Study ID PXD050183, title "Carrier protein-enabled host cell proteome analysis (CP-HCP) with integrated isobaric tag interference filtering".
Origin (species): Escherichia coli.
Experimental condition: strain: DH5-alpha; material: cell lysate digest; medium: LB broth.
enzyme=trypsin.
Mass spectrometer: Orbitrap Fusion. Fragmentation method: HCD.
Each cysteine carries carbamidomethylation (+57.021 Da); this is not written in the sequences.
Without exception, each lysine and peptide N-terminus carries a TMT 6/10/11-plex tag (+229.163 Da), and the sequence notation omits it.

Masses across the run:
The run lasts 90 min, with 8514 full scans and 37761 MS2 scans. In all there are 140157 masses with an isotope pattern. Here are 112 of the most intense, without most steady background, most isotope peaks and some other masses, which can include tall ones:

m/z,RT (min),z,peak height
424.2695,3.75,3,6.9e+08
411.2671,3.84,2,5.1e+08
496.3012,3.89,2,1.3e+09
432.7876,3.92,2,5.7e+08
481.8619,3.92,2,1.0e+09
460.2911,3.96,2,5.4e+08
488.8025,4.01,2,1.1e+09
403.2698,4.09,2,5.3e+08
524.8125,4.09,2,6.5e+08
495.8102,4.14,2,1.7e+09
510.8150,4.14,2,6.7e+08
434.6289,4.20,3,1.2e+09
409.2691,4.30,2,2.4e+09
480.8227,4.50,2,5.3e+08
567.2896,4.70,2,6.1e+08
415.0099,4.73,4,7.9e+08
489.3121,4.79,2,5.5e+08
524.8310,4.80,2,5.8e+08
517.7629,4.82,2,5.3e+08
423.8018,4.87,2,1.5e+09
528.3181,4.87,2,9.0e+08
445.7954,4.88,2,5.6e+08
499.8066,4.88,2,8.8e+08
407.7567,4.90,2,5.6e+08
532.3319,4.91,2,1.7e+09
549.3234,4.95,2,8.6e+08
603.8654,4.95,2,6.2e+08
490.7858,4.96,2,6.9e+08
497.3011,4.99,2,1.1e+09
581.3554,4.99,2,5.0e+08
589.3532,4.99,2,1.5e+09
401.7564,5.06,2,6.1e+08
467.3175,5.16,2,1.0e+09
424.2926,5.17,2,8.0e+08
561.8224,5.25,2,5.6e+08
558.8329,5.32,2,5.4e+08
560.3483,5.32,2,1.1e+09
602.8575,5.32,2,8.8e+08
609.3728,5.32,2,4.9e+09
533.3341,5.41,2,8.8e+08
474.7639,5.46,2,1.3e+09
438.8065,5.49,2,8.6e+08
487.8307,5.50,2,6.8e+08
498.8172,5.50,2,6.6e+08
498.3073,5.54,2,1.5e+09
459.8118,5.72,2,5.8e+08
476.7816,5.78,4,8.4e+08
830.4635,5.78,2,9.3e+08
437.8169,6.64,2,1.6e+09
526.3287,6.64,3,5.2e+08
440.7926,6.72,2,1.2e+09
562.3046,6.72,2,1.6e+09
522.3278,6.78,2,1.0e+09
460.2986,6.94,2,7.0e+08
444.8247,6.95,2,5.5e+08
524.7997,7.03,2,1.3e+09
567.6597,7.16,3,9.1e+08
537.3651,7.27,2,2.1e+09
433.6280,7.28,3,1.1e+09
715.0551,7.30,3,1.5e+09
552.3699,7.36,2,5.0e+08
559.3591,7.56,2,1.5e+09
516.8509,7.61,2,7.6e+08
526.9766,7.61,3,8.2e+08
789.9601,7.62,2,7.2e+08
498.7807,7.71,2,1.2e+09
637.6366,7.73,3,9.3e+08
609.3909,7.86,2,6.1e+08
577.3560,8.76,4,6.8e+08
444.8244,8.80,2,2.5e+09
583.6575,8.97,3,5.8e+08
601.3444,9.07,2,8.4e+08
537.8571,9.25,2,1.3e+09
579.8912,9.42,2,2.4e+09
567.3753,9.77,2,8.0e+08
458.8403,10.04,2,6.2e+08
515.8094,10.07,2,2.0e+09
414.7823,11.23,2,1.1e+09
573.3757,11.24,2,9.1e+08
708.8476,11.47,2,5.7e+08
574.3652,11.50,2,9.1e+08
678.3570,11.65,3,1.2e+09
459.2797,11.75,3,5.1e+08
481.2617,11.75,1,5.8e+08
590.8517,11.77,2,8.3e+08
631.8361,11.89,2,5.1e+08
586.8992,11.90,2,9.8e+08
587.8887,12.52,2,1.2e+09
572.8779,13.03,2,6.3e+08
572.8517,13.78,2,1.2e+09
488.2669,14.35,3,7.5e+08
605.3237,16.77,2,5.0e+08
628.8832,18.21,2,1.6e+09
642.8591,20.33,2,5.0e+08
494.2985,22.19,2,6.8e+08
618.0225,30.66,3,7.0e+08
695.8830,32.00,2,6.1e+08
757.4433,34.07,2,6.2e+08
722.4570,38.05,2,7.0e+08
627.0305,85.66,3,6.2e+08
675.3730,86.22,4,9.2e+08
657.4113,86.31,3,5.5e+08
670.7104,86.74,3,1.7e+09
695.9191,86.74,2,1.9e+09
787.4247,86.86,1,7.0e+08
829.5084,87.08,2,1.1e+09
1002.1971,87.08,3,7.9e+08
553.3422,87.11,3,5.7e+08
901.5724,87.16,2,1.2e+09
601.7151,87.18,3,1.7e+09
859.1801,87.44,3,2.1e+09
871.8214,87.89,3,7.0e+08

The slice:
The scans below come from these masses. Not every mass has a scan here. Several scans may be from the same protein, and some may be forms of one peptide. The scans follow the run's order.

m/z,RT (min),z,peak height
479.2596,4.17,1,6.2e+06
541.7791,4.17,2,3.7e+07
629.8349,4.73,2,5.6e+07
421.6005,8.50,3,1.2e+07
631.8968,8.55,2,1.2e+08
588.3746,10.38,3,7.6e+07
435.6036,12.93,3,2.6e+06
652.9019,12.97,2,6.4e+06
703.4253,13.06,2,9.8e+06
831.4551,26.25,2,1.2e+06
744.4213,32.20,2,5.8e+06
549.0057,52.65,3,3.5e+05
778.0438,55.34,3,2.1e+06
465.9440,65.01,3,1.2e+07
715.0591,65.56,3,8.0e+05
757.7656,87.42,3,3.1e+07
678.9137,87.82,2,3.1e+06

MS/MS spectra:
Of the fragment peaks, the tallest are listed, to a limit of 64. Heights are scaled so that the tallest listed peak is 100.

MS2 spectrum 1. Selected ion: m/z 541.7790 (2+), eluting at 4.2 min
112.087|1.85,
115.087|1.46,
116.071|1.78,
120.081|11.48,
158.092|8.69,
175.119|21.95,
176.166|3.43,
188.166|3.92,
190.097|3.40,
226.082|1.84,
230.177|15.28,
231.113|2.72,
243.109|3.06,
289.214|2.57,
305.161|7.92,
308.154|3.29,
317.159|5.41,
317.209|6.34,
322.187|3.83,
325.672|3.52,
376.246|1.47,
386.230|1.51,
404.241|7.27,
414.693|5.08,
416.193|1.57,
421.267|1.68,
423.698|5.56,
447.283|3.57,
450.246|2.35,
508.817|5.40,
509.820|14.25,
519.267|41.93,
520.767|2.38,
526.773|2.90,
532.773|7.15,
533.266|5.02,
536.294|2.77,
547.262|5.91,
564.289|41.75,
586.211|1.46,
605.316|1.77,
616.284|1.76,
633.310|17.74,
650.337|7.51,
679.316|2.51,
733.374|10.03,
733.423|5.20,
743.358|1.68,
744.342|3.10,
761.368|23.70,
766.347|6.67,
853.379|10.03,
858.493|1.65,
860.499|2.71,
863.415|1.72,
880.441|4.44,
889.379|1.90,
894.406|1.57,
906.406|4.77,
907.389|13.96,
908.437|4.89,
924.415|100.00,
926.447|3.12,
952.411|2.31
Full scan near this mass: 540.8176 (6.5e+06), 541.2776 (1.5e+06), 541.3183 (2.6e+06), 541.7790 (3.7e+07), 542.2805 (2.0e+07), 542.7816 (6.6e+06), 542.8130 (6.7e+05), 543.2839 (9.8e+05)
First choice: SSDNQFR
Certainty: very strong, 99%
From: UPF0339 protein YegP (yegP, P76402)
Annotation: 175.119 = y1+, 322.187 = y2+, 450.246 = y3+, 564.289 = y4+, 679.316 = y5+, 766.347 = y6+, 317.209 = b1+, 404.241 = b2+, 519.267 = b3+, 633.310 = b4+, 761.368 = b5+, 908.437 = b6+, 158.092 = y1-NH3+, 305.161 = y2-NH3+, 547.262 = y4-NH3+, 386.230 = b2-H2O+, 616.284 = b4-NH3+, 743.358 = b5-H2O+, 744.342 = b5-NH3+, 376.246 = a2+, 605.316 = a4+, 733.374 = a5+, 880.441 = a6+, 532.773 = parent-H2O++, 533.266 = parent-NH3++, 243.109 = internal-NQ, 112.087 = imm(R-NH3), 120.081 = imm(F)

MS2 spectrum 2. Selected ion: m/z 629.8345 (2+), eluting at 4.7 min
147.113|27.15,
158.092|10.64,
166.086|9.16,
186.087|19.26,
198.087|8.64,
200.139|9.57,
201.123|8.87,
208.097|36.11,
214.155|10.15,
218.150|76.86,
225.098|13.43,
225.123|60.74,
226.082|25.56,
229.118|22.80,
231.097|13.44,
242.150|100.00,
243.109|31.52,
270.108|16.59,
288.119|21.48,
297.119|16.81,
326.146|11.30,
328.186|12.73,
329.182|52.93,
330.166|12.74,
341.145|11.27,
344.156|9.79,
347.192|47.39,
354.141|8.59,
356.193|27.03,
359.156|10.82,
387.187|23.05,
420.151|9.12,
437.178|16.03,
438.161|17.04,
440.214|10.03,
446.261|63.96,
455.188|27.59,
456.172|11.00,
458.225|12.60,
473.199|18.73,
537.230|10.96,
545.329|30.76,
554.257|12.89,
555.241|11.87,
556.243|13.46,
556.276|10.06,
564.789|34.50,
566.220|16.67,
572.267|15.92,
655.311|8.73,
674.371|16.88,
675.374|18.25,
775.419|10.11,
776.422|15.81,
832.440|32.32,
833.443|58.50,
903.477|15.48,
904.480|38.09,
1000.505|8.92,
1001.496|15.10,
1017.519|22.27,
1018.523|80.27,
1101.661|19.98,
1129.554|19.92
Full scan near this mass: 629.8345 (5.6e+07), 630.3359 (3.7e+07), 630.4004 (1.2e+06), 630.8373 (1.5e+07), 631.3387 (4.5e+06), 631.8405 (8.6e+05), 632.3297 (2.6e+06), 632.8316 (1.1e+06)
First choice: unidentified

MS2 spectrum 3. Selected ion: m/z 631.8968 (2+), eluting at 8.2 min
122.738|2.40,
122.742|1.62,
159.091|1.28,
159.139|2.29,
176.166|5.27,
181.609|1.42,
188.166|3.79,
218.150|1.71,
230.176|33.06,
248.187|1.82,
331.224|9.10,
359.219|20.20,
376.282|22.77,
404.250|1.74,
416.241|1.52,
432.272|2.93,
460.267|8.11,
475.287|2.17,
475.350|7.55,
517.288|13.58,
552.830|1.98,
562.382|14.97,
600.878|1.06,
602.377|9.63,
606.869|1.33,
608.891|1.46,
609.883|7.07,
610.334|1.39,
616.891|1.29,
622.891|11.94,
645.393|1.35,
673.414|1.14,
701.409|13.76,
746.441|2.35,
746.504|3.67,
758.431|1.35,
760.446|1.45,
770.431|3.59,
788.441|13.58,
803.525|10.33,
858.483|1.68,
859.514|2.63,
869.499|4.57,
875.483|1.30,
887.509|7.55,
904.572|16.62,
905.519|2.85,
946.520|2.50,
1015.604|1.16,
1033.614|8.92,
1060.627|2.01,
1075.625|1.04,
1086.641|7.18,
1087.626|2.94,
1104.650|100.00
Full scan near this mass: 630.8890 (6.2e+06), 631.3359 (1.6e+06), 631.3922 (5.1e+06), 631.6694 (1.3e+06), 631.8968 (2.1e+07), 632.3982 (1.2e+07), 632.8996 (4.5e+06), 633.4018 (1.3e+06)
First choice: ETGIASVK
Certainty: very strong, 98%
From: UPF0339 protein YegP (yegP, P76402)
Annotation: 376.282 = y1+, 475.350 = y2+, 562.382 = y3+, 746.504 = y5+, 803.525 = y6+, 904.572 = y7+, 359.219 = b1+, 460.267 = b2+, 517.288 = b3+, 701.409 = b5+, 788.441 = b6+, 887.509 = b7+, 770.431 = b6-H2O+, 869.499 = b7-H2O+, 331.224 = a1+, 432.272 = a2+, 673.414 = a5+, 760.446 = a6+, 859.514 = a7+, 622.891 = parent-H2O++

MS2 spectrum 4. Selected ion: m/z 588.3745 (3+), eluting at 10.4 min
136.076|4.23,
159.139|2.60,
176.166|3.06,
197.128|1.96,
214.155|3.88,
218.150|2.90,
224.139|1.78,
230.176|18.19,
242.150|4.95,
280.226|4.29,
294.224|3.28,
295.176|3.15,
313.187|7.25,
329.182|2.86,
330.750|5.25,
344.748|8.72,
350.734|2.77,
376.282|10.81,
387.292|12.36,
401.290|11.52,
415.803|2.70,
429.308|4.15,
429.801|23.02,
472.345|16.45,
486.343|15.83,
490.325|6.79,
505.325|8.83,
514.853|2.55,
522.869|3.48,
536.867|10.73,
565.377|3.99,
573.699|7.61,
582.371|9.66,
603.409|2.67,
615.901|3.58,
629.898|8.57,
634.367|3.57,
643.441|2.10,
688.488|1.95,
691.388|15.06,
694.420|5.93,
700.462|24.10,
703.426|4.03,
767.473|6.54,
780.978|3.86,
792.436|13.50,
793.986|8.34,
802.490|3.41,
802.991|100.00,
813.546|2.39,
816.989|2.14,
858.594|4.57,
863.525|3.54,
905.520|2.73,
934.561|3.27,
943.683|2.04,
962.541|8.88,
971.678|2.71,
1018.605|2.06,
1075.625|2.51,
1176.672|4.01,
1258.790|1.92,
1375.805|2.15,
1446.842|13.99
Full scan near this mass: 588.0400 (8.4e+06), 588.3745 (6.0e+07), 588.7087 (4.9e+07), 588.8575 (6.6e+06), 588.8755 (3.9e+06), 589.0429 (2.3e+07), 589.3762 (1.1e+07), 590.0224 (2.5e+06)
First choice: KTLGLTGEEK
Certainty: very strong, 99%
From: Aconitate hydratase A (acnA, P25516)
Annotation: 376.282 = y1+, 505.325 = y2+, 634.367 = y3+, 691.388 = y4+, 792.436 = y5+, 905.520 = y6+, 962.541 = y7+, 1075.625 = y8+, 1176.672 = y9+, 294.224 = b1++, 688.488 = b2+, 344.748 = b2++, 401.290 = b3++, 858.594 = b4+, 429.801 = b4++, 971.678 = b5+, 486.343 = b5++, 536.867 = b6++, 565.377 = b7++, 1258.790 = b8+, 629.898 = b8++, 694.420 = b9++, 943.683 = a5+, 582.371 = parent-H2O+++

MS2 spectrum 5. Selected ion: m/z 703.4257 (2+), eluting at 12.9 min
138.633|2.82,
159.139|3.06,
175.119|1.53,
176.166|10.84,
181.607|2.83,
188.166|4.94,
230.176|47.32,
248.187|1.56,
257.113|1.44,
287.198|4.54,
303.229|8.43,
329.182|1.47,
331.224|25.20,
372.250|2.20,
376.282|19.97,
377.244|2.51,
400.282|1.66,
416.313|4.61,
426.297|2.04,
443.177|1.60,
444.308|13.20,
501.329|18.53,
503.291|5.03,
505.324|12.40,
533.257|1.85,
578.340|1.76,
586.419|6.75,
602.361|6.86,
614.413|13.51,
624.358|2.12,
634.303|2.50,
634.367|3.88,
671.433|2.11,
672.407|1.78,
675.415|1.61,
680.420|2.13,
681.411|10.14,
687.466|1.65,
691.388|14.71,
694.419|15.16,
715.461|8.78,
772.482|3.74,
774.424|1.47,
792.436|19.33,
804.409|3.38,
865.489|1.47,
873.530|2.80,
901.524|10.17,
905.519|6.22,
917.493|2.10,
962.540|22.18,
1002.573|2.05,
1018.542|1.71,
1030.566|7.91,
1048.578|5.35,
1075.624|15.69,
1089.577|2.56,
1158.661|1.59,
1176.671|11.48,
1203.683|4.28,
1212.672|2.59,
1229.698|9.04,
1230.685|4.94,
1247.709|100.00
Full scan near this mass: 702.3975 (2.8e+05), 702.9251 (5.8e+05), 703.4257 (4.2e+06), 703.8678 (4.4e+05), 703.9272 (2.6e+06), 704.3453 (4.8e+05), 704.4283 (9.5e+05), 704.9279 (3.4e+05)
Against scan 4, this peptide measures about 357.26 Da lighter. Shared peaks include that scan's y1+, y2+, y3+, y4+, y5+, y6+, y7+ and y8+. Moved by the same mass: scan 4's b2+ to 331.224 (b1+ here), b4+ to 501.329 (b3+ here), b5+ to 614.413 (b4+ here), b8+ to 901.524 (b7+ here).
First choice: TLGLTGEEK
Certainty: very strong, 99%
From: Aconitate hydratase A (acnA, P25516)
Annotation: 376.282 = y1+, 505.324 = y2+, 634.367 = y3+, 691.388 = y4+, 792.436 = y5+, 905.519 = y6+, 962.540 = y7+, 1075.624 = y8+, 331.224 = b1+, 444.308 = b2+, 501.329 = b3+, 614.413 = b4+, 715.461 = b5+, 772.482 = b6+, 901.524 = b7+, 1030.566 = b8+, 774.424 = y5-H2O+, 426.297 = b2-H2O+, 303.229 = a1+, 416.313 = a2+, 586.419 = a4+, 687.466 = a5+, 873.530 = a7+, 1002.573 = a8+, 694.419 = parent-H2O++, 329.182 = internal-GLTG

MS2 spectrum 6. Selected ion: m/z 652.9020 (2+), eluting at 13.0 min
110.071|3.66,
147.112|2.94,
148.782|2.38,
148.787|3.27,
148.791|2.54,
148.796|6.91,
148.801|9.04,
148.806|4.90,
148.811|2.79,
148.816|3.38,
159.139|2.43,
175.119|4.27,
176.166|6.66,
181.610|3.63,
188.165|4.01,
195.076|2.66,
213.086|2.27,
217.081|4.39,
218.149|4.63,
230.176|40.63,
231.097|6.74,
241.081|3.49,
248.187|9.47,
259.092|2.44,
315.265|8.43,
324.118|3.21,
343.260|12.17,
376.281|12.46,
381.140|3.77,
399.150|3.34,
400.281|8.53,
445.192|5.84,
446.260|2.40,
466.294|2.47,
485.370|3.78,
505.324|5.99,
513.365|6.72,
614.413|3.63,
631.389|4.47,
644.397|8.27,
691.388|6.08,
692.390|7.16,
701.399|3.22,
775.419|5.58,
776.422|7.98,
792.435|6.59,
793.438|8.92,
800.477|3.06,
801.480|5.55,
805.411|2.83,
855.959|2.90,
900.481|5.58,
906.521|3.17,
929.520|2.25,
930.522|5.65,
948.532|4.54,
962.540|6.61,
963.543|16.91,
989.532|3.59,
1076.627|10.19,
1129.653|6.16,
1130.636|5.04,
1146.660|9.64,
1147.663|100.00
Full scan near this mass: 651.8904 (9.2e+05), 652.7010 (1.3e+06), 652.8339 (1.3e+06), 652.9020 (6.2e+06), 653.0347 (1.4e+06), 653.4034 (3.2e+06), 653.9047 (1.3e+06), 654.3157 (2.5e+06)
Against scan 5, the neutral mass is about 101.05 Da lighter. Recurring here: scan 5's y1+, y2+, y4+, y5+ and y7+. Moved by the same mass: that scan's b2+ to 343.260 (b1+ here), b3+ to 400.281 (b2+ here), b4+ to 513.365 (b3+ here), b5+ to 614.413 (b4+ here), b7+ to 800.477 (b6+ here).
First choice: LGLTGEEK
Certainty: very strong, 99%
From: Aconitate hydratase A (acnA, P25516)
Annotation: 376.281 = y1+, 505.324 = y2+, 691.388 = y4+, 792.435 = y5+, 962.540 = y7+, 343.260 = b1+, 400.281 = b2+, 513.365 = b3+, 614.413 = b4+, 800.477 = b6+, 929.520 = b7+, 775.419 = y5-NH3+, 315.265 = a1+, 485.370 = a3+, 644.397 = parent-NH3++

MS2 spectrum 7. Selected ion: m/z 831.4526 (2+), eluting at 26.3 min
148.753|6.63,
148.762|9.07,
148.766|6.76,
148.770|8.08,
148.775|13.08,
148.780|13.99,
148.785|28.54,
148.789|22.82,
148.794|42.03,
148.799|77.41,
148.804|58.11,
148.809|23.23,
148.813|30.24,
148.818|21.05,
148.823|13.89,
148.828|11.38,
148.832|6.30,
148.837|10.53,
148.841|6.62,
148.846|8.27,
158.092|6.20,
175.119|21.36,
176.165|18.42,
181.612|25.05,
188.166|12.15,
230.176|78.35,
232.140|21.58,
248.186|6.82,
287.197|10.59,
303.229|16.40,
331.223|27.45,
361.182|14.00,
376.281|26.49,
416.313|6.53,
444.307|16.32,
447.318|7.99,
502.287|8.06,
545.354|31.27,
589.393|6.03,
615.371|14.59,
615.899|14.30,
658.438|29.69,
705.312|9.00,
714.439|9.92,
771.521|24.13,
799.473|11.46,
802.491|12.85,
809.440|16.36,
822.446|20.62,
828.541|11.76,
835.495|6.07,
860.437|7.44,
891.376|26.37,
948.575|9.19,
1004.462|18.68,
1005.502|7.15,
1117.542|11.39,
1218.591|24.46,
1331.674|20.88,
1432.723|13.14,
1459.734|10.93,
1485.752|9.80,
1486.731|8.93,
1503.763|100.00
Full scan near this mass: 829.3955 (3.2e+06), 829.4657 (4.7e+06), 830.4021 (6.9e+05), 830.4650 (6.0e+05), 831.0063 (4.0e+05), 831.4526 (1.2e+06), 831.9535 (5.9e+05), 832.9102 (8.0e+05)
First choice: TLTLLGENTEEGR
Certainty: very strong, 99%
From: Probable protease SohB (sohB, P0AG14)
Annotation: 175.119 = y1+, 232.140 = y2+, 361.182 = y3+, 705.312 = y6+, 891.376 = y8+, 1004.462 = y9+, 1117.542 = y10+, 1218.591 = y11+, 1331.674 = y12+, 331.223 = b1+, 444.307 = b2+, 545.354 = b3+, 658.438 = b4+, 771.521 = b5+, 828.541 = b6+, 158.092 = y1-NH3+, 303.229 = a1+, 416.313 = a2+, 822.446 = parent-H2O++

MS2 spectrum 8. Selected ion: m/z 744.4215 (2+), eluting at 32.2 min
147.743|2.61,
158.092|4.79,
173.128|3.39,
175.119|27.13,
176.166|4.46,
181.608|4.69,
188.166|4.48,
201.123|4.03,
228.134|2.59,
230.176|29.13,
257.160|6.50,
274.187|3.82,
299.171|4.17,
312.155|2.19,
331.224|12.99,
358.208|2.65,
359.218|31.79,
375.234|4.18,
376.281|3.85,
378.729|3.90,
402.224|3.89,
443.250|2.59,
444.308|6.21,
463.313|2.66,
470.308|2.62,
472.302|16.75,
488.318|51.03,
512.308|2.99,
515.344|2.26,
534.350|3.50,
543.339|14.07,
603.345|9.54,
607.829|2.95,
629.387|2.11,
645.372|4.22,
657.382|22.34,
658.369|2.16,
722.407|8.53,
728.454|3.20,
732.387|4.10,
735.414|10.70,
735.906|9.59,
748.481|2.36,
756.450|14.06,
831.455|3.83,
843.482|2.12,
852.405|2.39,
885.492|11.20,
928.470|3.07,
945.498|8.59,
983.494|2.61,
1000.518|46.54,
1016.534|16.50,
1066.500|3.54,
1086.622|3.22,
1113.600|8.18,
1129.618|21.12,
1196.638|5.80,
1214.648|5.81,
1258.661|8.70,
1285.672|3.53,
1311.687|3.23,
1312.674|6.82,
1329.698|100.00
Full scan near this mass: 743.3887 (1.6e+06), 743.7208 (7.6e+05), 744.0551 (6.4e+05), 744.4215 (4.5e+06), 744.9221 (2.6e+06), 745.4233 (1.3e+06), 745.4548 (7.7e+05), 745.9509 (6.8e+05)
First choice: none found

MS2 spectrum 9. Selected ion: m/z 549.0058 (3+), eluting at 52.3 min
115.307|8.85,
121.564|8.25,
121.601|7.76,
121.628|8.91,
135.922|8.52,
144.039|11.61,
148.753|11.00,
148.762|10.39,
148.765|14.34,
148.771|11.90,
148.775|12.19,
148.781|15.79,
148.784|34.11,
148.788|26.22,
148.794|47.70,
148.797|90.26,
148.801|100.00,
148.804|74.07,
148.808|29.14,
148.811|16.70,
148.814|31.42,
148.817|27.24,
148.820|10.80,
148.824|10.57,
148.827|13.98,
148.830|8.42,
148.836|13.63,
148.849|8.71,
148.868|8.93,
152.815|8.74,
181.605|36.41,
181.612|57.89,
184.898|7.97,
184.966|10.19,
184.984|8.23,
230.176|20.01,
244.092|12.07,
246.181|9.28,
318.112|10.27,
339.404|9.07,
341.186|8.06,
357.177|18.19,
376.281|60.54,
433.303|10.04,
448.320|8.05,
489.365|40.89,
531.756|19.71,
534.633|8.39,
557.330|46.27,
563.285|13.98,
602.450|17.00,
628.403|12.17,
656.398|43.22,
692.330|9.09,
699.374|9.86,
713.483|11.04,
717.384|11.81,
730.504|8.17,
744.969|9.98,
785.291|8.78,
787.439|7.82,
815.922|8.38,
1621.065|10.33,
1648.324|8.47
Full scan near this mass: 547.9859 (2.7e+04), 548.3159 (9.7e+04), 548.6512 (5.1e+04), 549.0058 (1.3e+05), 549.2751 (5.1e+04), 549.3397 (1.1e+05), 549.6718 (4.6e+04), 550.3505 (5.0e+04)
First choice: AGAAGVMQQIIK
Certainty: very strong, 99%
From: 23S rRNA (uracil(1939)-C(5))-methyltransferase RlmD (rlmD, Q8XED8)
Annotation: 376.281 = y1+, 489.365 = y2+, 602.450 = y3+, 730.504 = y4+, 557.330 = b5+, 656.398 = b6+, 787.439 = b7+, 713.483 = y4-NH3+, 628.403 = a6+

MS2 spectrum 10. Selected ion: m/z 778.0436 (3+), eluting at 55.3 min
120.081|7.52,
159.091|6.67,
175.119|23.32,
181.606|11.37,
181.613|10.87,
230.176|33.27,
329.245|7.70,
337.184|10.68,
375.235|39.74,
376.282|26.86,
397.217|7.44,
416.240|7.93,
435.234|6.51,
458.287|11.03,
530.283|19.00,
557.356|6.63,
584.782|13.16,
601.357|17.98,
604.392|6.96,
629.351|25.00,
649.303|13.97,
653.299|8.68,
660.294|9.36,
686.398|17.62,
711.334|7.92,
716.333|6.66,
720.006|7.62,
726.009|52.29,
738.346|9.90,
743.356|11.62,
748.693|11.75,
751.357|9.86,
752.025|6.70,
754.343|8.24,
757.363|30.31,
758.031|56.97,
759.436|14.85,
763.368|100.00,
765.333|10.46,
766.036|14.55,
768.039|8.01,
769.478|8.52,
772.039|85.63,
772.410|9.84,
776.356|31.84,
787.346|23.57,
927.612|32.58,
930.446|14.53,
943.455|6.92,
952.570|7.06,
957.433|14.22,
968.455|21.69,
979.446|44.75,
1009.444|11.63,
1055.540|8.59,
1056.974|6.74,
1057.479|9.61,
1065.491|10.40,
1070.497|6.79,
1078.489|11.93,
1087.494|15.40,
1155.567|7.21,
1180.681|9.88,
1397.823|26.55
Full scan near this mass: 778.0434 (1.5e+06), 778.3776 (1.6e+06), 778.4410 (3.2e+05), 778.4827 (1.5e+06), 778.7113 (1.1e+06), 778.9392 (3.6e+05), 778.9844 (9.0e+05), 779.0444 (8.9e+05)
First choice: not identified

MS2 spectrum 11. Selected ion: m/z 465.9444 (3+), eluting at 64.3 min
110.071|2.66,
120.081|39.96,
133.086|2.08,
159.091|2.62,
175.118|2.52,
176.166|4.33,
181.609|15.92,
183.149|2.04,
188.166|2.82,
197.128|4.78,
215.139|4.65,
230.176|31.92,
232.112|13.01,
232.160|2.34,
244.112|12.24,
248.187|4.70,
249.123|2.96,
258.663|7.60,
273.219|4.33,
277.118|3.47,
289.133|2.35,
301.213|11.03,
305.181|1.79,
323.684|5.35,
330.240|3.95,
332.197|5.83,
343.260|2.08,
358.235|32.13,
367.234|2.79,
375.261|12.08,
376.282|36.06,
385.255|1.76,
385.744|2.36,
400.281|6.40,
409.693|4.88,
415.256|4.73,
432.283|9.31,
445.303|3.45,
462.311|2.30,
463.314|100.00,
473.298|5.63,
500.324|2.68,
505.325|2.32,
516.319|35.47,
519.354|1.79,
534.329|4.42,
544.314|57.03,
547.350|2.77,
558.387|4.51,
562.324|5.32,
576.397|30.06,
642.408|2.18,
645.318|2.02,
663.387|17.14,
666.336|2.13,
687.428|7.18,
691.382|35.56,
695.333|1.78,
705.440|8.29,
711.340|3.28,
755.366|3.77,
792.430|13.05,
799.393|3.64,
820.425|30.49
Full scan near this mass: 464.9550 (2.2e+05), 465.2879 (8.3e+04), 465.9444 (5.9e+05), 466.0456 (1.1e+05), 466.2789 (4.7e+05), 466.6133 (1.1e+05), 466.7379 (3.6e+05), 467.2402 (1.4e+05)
First choice: AGWFELSK
Certainty: very strong, 99%
From: UPF0339 protein YegP (yegP, P76402)
Annotation: 376.282 = y1+, 463.314 = y2+, 232.160 = y2++, 576.397 = y3+, 705.440 = y4+, 301.213 = b1+, 358.235 = b2+, 544.314 = b3+, 691.382 = b4+, 820.425 = b5+, 445.303 = y2-H2O+, 558.387 = y3-H2O+, 687.428 = y4-H2O+, 273.219 = a1+, 330.240 = a2+, 516.319 = a3+, 663.387 = a4+, 792.430 = a5+, 244.112 = internal-GW, 120.081 = imm(F), 159.091 = imm(W)

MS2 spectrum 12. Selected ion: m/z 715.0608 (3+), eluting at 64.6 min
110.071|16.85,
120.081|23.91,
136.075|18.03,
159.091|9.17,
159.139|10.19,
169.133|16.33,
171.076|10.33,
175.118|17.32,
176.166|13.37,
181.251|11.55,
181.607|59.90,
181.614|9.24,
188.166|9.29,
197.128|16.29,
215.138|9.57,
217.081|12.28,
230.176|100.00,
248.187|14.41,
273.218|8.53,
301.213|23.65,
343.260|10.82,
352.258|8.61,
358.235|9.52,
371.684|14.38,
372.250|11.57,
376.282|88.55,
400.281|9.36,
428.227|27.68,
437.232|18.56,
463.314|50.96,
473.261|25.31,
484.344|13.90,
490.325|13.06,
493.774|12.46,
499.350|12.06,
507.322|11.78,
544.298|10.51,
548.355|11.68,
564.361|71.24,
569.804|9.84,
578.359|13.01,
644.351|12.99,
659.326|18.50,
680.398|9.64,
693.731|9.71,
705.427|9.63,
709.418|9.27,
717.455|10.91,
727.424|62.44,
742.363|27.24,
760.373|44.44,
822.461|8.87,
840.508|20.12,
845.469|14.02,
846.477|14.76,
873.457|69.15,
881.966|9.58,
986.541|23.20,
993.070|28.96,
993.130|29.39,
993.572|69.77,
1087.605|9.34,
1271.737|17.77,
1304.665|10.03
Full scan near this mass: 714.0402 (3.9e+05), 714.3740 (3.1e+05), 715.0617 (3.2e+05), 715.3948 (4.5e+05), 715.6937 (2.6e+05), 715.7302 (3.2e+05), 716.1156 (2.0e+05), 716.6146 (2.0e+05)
First choice: AGN[+0.9840]GETILTSELYTSK
Certainty: very strong, 99%
From: UPF0339 protein YegP (yegP, P76402)
Annotation: 376.282 = y1+, 463.314 = y2+, 564.361 = y3+, 727.424 = y4+, 840.508 = y5+, 301.213 = b1+, 358.235 = b2+, 473.261 = b3+, 659.326 = b5+, 760.373 = b6+, 873.457 = b7+, 986.541 = b8+, 1087.605 = b9+, 709.418 = y4-H2O+, 742.363 = b6-H2O+, 273.218 = a1+, 845.469 = a7+, 136.075 = imm(Y), 846.477 = a7+ isotope

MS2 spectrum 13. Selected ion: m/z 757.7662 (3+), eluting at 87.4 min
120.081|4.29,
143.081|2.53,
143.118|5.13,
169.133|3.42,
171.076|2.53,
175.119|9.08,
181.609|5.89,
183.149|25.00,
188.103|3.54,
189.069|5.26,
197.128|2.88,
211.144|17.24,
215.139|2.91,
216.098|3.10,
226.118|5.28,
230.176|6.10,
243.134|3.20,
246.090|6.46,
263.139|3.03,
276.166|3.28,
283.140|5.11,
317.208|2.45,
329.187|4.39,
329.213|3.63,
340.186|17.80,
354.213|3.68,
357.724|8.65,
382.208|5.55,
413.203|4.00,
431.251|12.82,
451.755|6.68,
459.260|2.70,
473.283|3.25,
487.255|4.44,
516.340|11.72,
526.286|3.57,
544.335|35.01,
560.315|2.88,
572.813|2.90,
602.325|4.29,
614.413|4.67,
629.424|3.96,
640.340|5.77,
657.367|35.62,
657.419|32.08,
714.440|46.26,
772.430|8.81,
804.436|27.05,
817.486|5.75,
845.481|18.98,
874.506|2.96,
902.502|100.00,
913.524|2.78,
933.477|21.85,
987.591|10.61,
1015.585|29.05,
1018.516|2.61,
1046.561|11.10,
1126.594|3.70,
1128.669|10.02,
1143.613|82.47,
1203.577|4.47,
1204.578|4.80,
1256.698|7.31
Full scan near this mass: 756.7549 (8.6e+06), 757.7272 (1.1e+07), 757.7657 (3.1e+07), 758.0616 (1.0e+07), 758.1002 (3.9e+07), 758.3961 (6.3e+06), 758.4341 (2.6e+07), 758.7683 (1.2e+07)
First choice: SNLIGMGILPLEFPQGVTR
Certainty: very strong, 99%
From: Aconitate hydratase A (acnA, P25516)
Annotation: 175.119 = y1+, 276.166 = y2+, 560.315 = y5+, 657.367 = y6+, 329.187 = y6++, 804.436 = y7+, 933.477 = y8+, 1046.561 = y9+, 1143.613 = y10+, 1256.698 = y11+, 544.335 = b3+, 657.419 = b4+, 714.440 = b5+, 845.481 = b6+, 902.502 = b7+, 1015.585 = b8+, 1128.669 = b9+, 640.340 = y6-NH3+, 1126.594 = y10-NH3+, 516.340 = a3+, 817.486 = a6+, 874.506 = a7+, 987.591 = a8+, 183.149 = internal-LP-CO, 189.069 = internal-GM, 211.144 = internal-LP, 215.139 = internal-LE-CO, 226.118 = internal-PQ, 243.134 = internal-LE, 246.090 = internal-GMG, 283.140 = internal-PQG, 340.186 = internal-PLE, 382.208 = internal-PQGV, 487.255 = internal-PLEF, 120.081 = imm(F)

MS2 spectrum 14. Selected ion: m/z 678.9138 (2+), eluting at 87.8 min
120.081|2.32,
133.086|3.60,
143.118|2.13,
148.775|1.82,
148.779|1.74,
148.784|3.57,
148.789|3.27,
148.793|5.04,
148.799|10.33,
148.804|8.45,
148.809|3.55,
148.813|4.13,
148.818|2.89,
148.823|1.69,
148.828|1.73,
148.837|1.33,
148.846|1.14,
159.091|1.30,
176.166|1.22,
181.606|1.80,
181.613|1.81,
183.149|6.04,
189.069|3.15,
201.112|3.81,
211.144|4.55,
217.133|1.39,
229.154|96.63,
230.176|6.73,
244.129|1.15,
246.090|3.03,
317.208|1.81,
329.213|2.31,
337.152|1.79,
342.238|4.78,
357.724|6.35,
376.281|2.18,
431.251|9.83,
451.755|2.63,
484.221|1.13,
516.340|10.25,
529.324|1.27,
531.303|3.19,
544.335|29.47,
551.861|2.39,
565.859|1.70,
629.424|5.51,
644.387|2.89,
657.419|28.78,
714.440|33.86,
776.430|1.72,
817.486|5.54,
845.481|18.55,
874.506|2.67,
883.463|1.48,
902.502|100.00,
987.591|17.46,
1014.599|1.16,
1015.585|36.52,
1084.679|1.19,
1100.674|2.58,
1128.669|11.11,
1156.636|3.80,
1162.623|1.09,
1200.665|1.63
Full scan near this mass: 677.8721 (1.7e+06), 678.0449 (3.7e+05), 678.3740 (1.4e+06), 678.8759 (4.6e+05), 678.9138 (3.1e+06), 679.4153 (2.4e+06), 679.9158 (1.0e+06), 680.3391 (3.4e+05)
Against scan 13, the neutral mass is about 914.46 Da lighter. The peaks in common include scan 13's b3+, b4+, b5+, b6+, b7+, b8+ and b9+. Shifted by that mass: scan 13's y10+ to 229.154 (y2+ here), y11+ to 342.238 (y3+ here).
First choice: SNLIGMGILPL
Certainty: very strong, 99%
From: Aconitate hydratase A (acnA, P25516)
Annotation: 229.154 = y2+, 342.238 = y3+, 317.208 = b1+, 431.251 = b2+, 544.335 = b3+, 657.419 = b4+, 714.440 = b5+, 845.481 = b6+, 902.502 = b7+, 1015.585 = b8+, 1128.669 = b9+, 211.144 = y2-H2O+, 516.340 = a3+, 629.424 = a4+, 817.486 = a6+, 874.506 = a7+, 987.591 = a8+, 1100.674 = a9+, 189.069 = internal-GM, 246.090 = internal-GMG

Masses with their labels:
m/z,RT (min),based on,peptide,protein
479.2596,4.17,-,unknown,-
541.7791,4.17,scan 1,SSDNQFR,yegP
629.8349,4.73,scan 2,unknown,-
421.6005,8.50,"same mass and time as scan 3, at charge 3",ETGIASVK,yegP
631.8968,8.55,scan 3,ETGIASVK,yegP
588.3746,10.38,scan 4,KTLGLTGEEK,acnA
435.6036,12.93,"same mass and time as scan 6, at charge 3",LGLTGEEK,acnA
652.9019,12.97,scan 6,LGLTGEEK,acnA
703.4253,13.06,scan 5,TLGLTGEEK,acnA
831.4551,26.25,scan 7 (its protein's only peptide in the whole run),TLTLLGENTEEGR,sohB (rests on one peptide)
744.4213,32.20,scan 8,unknown,-
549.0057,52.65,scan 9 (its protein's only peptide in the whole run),AGAAGVMQQIIK,rlmD (rests on one peptide)
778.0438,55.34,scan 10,unknown,-
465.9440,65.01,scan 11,AGWFELSK,yegP
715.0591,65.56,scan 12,AGN[+0.9840]GETILTSELYTSK,yegP
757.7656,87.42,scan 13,SNLIGMGILPLEFPQGVTR,acnA
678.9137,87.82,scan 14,SNLIGMGILPL,acnA

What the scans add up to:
- Scans 1, 3, 11 and 12: 4 peptides of UPF0339 protein YegP (yegP, P76402). These scans cover residues 2-16, 21-36 and 91-98 of its 110 residues.
- Scans 4, 5, 6, 13 and 14: 5 peptides of Aconitate hydratase A (acnA, P25516). These scans cover residues 804-832 of its 891 residues.